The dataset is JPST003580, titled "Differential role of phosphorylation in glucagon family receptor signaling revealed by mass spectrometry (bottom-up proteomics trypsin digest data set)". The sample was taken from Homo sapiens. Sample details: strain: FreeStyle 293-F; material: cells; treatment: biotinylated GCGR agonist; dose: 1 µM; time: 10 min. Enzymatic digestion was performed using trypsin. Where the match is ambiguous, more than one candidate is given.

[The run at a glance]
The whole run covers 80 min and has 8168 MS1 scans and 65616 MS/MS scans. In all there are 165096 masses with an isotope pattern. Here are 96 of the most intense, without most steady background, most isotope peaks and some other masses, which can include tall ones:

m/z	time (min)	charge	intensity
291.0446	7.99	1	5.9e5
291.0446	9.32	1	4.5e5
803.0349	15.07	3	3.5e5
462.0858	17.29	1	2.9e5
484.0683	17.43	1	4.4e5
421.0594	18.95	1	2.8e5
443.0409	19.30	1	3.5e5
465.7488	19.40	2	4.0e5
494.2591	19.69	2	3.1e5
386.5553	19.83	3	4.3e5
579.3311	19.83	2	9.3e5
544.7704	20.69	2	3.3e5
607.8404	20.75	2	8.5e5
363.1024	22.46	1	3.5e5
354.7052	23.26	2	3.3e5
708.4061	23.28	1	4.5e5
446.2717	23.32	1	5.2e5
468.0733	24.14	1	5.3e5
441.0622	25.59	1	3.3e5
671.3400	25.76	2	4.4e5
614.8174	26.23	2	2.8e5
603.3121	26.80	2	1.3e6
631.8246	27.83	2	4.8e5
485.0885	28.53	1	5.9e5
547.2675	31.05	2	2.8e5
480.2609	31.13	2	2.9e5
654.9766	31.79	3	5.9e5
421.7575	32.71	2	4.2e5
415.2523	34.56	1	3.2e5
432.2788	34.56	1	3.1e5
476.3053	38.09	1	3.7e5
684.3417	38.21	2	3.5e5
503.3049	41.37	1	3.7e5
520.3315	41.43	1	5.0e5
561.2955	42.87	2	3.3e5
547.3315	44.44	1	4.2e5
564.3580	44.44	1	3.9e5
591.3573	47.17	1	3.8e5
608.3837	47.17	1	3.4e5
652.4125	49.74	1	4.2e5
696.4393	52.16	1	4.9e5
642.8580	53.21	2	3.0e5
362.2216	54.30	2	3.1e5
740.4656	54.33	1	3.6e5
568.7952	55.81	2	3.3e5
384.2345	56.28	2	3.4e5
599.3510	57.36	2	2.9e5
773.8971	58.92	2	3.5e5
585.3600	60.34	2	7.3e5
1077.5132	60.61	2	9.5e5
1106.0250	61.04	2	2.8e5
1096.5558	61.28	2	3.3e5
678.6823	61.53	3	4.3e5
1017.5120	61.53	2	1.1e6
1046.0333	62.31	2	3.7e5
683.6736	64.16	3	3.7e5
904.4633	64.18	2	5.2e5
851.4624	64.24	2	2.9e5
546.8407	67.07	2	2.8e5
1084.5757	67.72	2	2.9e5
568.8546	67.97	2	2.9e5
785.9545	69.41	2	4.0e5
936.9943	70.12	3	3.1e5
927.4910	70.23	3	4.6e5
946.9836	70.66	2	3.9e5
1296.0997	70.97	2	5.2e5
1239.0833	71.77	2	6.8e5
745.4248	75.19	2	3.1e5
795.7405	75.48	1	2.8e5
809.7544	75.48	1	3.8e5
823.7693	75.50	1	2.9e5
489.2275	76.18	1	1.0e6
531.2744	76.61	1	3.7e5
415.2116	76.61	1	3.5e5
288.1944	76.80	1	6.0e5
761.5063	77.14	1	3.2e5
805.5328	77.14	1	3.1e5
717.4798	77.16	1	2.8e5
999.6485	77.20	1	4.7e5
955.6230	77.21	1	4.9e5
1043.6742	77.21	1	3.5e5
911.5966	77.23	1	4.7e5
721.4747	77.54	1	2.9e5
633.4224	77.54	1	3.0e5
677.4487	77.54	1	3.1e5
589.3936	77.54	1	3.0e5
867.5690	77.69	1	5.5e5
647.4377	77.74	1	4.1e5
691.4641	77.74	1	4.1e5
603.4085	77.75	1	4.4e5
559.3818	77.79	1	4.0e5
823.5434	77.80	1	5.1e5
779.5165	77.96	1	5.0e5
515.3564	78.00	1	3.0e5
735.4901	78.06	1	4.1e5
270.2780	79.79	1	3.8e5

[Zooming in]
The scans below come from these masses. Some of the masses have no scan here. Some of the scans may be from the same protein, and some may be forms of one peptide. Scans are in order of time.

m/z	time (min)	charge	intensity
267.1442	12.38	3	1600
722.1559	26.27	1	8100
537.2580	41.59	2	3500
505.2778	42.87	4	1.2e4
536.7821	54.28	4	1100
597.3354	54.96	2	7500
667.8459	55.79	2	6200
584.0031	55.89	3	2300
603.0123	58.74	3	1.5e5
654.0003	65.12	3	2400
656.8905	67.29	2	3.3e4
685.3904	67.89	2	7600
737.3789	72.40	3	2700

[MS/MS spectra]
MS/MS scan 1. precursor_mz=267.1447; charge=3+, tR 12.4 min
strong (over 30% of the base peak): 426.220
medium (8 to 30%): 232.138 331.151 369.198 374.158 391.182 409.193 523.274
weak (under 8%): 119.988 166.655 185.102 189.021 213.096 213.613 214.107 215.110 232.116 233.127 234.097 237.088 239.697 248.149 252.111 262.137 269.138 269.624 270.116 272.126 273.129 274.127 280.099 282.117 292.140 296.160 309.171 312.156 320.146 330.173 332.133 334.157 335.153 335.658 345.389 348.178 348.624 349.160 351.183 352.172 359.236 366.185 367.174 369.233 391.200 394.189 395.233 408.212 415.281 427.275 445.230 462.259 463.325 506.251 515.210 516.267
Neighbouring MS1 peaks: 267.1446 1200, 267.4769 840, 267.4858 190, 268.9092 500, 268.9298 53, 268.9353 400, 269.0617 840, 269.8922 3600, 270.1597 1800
First choice: IYPGHGR
Confidence in the match: 98%
Peaks accounted for: 232.138 y2; 369.198 y3; 185.102 y3++; 426.220 y4; 213.613 y4++; 523.274 y5; 262.137 y5++; 215.110 y2-NH3; 352.172 y3-NH3; 408.212 y4-H2O; 409.193 y4-NH3; 506.251 y5-NH3; 335.153 y6-NH3++; 252.111 int(GHG); 292.140 int(PGH); 349.160 int(PGHG)

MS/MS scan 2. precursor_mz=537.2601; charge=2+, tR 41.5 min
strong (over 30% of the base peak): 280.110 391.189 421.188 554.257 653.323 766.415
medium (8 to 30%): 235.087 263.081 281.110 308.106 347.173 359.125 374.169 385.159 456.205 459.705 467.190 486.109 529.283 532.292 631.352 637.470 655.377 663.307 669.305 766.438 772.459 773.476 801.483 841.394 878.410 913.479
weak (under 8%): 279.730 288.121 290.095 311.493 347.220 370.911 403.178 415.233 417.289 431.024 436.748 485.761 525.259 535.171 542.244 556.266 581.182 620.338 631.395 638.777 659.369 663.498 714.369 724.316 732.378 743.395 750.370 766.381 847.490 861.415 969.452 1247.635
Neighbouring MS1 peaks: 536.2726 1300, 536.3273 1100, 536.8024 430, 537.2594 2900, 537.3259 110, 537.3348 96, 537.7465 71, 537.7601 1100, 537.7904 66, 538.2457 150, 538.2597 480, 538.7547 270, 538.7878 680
First choice: C[Carbamidomethyl]FLVYSER
Confidence in the match: 99%
Peaks accounted for: 391.189 y3; 554.257 y4; 653.323 y5; 766.415 y6; 913.479 y7; 308.106 b2; 421.188 b3; 374.169 y3-NH3; 290.095 b2-H2O; 403.178 b3-H2O; 280.110 a2

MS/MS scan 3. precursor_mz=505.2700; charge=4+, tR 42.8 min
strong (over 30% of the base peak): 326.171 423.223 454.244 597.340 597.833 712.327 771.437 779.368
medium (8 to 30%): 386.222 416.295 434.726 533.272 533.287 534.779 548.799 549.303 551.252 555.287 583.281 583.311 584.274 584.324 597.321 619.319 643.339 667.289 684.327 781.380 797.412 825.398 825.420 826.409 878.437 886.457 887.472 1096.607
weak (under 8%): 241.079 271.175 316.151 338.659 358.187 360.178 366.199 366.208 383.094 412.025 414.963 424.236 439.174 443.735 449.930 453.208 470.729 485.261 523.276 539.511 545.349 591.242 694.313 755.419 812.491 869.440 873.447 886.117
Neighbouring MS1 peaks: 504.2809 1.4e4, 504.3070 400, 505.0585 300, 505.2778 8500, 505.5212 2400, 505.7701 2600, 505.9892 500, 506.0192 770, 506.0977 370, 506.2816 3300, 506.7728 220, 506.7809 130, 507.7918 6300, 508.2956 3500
First choice: RAPEEELPPLDPEEIRK
Confidence in the match: 99%
Peaks accounted for: 416.295 y3; 545.349 y4; 771.437 y6; 386.222 y6++; 886.457 y7; 443.735 y7++; 1096.607 y9; 548.799 y9++; 366.208 y9+++; 597.321 y10++; 454.244 b4; 583.281 b5; 712.327 b6; 825.420 b7; 869.440 y7-NH3; 434.726 y7-H2O++; 694.313 b6-H2O; 555.287 a5; 684.327 a6; 797.412 a7; 326.171 int(PLD); 423.223 int(PPLD)

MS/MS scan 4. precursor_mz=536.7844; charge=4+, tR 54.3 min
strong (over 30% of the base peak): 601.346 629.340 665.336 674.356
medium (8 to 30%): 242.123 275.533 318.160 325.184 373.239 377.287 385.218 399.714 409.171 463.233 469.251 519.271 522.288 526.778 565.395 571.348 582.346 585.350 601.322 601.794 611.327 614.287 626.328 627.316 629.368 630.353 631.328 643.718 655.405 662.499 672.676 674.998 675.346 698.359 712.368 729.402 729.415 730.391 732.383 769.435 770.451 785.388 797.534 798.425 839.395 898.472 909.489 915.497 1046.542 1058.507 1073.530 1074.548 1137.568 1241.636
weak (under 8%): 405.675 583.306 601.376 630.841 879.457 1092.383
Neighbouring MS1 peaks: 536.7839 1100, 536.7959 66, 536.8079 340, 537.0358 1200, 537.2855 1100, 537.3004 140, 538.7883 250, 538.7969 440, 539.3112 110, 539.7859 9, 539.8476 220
First choice: DLRPFPAPPTHWFLGHQK
Confidence in the match: 90%
Peaks accounted for: 469.251 y4; 582.346 y5; 729.402 y6; 915.497 y7; 526.778 y8++; 674.356 y11++; 385.218 b3; 629.340 b5; 712.368 y6-NH3; 898.472 y7-NH3; 665.336 y11-H2O++; 611.327 b5-H2O; 601.346 a5

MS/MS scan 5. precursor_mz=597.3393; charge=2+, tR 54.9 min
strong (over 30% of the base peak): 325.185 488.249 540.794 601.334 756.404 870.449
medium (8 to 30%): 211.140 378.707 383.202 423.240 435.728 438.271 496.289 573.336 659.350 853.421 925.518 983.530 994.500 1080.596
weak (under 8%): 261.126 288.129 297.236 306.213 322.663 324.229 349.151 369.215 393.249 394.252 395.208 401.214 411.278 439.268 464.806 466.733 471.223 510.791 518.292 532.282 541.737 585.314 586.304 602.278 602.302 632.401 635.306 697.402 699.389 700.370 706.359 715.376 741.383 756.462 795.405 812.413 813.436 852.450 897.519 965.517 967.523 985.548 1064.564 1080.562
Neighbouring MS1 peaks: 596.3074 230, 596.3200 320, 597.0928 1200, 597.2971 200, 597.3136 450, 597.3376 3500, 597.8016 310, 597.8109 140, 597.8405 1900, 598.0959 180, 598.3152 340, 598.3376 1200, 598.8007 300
First choice: IPLNPYLNLH
Confidence in the match: 99%
Peaks accounted for: 383.202 y3; 496.289 y4; 659.350 y5; 756.404 y6; 378.707 y6++; 870.449 y7; 435.728 y7++; 983.530 y8; 1080.596 y9; 540.794 y9++; 324.229 b3; 438.271 b4; 925.518 b8; 853.421 y7-NH3; 532.282 y9-NH3++; 306.213 b3-H2O; 518.292 b5-NH3; 897.519 a8; 261.126 int(PY); 325.185 int(PLN); 488.249 int(LNPY); 601.334 int(PYLNL)

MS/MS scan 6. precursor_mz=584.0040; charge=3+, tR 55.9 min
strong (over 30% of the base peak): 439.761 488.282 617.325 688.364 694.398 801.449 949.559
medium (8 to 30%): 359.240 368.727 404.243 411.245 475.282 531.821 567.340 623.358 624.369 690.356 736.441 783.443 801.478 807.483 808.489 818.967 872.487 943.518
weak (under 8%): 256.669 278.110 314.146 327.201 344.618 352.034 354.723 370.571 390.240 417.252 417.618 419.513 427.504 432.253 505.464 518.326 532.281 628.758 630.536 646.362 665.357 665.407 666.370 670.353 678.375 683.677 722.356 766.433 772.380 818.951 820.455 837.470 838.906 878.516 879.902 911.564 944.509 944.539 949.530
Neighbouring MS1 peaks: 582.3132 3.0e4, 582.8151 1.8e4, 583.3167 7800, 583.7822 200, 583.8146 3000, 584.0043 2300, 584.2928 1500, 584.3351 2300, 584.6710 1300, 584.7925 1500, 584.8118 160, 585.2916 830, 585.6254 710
First choice: LAGRPQLAAALAEEALR
Confidence in the match: 99%
Peaks accounted for: 359.240 y3; 488.282 y4; 617.325 y5; 688.364 y6; 801.449 y7; 872.487 y8; 943.518 y9; 783.443 y15++; 818.967 y16++; 623.358 b6; 736.441 b7; 368.727 b7++; 807.483 b8; 404.243 b8++; 878.516 b9; 439.761 b9++; 949.559 b10; 475.282 b10++; 531.821 b11++; 567.340 b12++; 670.353 y6-H2O; 327.201 int(LAAA)

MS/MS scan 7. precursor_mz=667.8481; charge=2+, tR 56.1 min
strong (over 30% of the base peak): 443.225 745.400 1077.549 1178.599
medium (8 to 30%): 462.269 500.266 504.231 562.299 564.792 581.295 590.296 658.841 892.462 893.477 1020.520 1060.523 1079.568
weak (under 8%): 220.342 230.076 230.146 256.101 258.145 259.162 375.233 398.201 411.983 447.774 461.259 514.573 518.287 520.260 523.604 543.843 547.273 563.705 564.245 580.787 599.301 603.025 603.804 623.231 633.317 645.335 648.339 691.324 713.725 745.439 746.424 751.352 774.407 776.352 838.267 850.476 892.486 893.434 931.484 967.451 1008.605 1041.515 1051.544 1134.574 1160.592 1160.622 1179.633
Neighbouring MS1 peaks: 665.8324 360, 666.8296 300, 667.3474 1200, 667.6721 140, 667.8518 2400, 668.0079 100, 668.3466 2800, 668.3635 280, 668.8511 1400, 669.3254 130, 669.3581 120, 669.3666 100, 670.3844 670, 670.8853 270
First choice: [Carbamidomethyl]-VTGQFPWSSLR
Confidence in the match: 85%
Peaks accounted for: 375.233 y3; 462.269 y4; 648.339 y5; 745.400 y6; 892.462 y7; 1020.520 y8; 1077.549 y9; 1178.599 y10; 258.145 b2; 443.225 b4; 590.296 b5; 1160.592 b10; 1060.523 y9-NH3; 580.787 y10-H2O++; 581.295 y10-NH3++; 230.146 a2; 562.299 a5; 658.841 precursor-H2O++

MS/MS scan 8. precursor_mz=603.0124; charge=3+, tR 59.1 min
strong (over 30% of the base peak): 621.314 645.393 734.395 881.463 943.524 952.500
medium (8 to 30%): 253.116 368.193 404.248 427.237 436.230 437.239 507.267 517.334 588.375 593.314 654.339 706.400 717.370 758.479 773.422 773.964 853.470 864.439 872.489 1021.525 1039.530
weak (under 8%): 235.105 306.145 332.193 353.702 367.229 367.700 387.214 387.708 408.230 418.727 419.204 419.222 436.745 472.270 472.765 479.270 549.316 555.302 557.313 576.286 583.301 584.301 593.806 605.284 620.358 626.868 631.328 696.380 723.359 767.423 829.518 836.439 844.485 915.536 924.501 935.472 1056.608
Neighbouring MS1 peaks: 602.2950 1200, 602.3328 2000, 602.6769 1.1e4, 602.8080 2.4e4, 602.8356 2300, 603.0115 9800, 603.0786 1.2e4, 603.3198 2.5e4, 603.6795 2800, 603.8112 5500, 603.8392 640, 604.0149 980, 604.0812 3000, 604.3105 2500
First choice: no reliable match

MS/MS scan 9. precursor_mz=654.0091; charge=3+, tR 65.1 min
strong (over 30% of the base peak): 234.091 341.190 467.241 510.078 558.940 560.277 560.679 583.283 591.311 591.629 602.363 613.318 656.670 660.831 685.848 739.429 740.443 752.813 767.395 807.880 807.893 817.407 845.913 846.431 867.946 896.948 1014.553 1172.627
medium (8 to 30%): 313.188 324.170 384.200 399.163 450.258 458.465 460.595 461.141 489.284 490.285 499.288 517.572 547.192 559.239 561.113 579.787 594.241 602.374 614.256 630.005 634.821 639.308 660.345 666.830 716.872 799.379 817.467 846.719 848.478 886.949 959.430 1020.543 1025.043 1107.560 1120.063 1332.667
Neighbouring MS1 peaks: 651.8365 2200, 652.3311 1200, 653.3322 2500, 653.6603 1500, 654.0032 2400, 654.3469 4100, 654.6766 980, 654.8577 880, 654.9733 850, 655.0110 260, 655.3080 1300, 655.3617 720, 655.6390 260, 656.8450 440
First choice: GLVGTTVC[Carbamidomethyl]SAFQHLGWVK
Confidence in the match: 90%
Peaks accounted for: 489.284 y4; 602.363 y5; 739.429 y6; 1014.553 y8; 1172.627 y10; 1332.667 y11; 666.830 y11++; 817.407 y14++; 845.913 y15++; 886.949 y16-NH3++

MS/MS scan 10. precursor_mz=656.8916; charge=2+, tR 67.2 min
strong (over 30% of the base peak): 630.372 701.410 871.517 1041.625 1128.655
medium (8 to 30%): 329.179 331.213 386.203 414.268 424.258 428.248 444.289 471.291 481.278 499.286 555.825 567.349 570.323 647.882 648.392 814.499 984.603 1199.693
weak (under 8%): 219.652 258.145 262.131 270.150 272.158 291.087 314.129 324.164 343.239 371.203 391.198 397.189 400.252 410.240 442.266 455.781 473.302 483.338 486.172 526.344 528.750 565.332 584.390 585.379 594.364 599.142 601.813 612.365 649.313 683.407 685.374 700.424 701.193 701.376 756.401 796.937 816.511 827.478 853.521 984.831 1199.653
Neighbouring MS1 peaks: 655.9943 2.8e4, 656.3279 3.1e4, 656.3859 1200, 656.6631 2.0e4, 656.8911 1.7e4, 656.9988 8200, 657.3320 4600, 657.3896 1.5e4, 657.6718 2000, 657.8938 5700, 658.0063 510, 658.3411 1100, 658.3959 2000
First choice: IASGLGLAWIVGR
Confidence in the match: 99%
Peaks accounted for: 331.213 y3; 444.289 y4; 630.372 y5; 701.410 y6; 814.499 y7; 871.517 y8; 984.603 y9; 1041.625 y10; 1128.655 y11; 1199.693 y12; 272.158 b3; 329.179 b4; 442.266 b5; 499.286 b6; 612.365 b7; 683.407 b8; 555.825 y11-H2O++; 424.258 b5-H2O; 481.278 b6-H2O; 594.364 b7-H2O; 471.291 a6; 647.882 precursor-H2O++; 258.145 int(SGL)

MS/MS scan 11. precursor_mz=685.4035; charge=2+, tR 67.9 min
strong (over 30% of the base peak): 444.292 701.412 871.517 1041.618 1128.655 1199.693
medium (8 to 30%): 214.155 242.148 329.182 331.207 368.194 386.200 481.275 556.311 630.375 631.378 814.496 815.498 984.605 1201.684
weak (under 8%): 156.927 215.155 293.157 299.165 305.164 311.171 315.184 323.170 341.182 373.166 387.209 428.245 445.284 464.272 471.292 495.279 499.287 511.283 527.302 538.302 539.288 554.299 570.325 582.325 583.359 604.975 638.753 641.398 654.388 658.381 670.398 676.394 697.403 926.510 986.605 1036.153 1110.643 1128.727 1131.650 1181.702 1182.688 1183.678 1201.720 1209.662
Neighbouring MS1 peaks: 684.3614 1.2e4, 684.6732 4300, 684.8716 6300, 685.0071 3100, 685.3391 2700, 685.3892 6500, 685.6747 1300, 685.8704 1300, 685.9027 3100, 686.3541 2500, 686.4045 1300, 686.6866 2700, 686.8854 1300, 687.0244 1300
Compared with scan 10, this peptide measures about 57.02 Da heavier. The peaks in common include that scan's y5, y6, y7, y8, y9, y10, y11 and y12. Shifted by that mass: scan 10's b3 to 329.182, b4 to 386.200, b5 to 499.287, b6 to 556.311.
First choice: [Carbamidomethyl]-IASGLGLAWIVGR
Confidence in the match: 75%
Peaks accounted for: 331.207 y3; 444.292 y4; 630.375 y5; 701.412 y6; 814.496 y7; 871.517 y8; 984.605 y9; 1041.618 y10; 1128.655 y11; 1199.693 y12; 242.148 b2; 329.182 b3; 386.200 b4; 499.287 b5; 556.311 b6; 926.510 b9; 1110.643 y11-H2O; 311.171 b3-H2O; 368.194 b4-H2O; 481.275 b5-H2O; 538.302 b6-H2O; 214.155 a2; 471.292 a5; 676.394 precursor-H2O++

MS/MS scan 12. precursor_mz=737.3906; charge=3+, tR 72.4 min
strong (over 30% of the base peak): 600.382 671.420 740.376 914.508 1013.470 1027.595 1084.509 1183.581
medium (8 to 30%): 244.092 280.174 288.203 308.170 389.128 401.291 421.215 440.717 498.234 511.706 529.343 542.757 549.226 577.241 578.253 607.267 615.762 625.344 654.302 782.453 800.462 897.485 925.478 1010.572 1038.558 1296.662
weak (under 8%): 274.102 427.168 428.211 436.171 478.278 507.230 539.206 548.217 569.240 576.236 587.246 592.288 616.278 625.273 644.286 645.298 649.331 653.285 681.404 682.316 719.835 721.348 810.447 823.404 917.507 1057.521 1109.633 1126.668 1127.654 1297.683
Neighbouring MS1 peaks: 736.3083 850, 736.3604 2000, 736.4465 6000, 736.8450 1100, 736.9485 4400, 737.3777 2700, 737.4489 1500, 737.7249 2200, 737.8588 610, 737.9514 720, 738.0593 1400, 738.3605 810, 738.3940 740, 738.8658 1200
First choice: H[Carbamidomethyl]ILGFDTGDAVLNEAAQILR
Confidence in the match: 40%
Other contenders: [Carbamidomethyl]-HILGFDTGDAVLNEAAQILR (30%)
Fragments explained for the leading candidate: 288.203 y2; 401.291 y3; 529.343 y4; 600.382 y5; 671.420 y6; 800.462 y7; 914.508 y8; 1027.595 y9; 1126.668 y10; 308.170 b2; 478.278 b4; 625.344 b5; 740.376 b6; 421.215 b7++; 1013.470 b9; 507.230 b9++; 1084.509 b10; 542.757 b10++; 1183.581 b11; 592.288 b11++; 1296.662 b12; 782.453 y7-H2O; 897.485 y8-NH3; 1010.572 y9-NH3; 1109.633 y10-NH3; 823.404 b7-H2O; 440.717 b8-H2O++; 498.234 b9-H2O++; 280.174 a2; 244.092 int(NE); 274.102 int(DTG); 389.128 int(DTGD); 428.211 int(LNEA)

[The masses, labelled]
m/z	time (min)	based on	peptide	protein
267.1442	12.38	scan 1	IYPGHGR	RPL24
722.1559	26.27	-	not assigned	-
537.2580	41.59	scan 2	C[Carbamidomethyl]FLVYSER	RAVER1 (or a close relative)
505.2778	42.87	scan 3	RAPEEELPPLDPEEIRK	RAVER1 (or a close relative)
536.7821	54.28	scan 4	DLRPFPAPPTHWFLGHQK	CYP4X1
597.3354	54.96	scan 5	IPLNPYLNLH	RAVER1
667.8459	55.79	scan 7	[Carbamidomethyl]-VTGQFPWSSLR	SAMM50
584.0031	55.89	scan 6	LAGRPQLAAALAEEALR	TARBP1
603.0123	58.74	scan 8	not assigned	-
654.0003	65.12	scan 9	GLVGTTVC[Carbamidomethyl]SAFQHLGWVK	MGST3
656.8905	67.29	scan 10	IASGLGLAWIVGR	MGST3
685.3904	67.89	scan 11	[Carbamidomethyl]-IASGLGLAWIVGR (uncertain)	MGST3, if the peptide is right
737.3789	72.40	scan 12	H[Carbamidomethyl]ILGFDTGDAVLNEAAQILR (only a guess)	RTRAF, if the peptide is right

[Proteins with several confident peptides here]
- Scans 2, 3 and 5: 3 peptides of Isoform 2 of Ribonucleoprotein PTB-binding 1 (RAVER1, Q8IY67-2). These scans cover residues 30-46, 161-168 and 504-513 of its 739 residues. 2 of the peptides could also come from a close relative.
- Scans 9 and 10: 2 peptides of Glutathione S-transferase 3, mitochondrial (MGST3, O14880). These scans cover residues 85-97 and 124-141 of its 152 residues. Scan 11 may belong here too.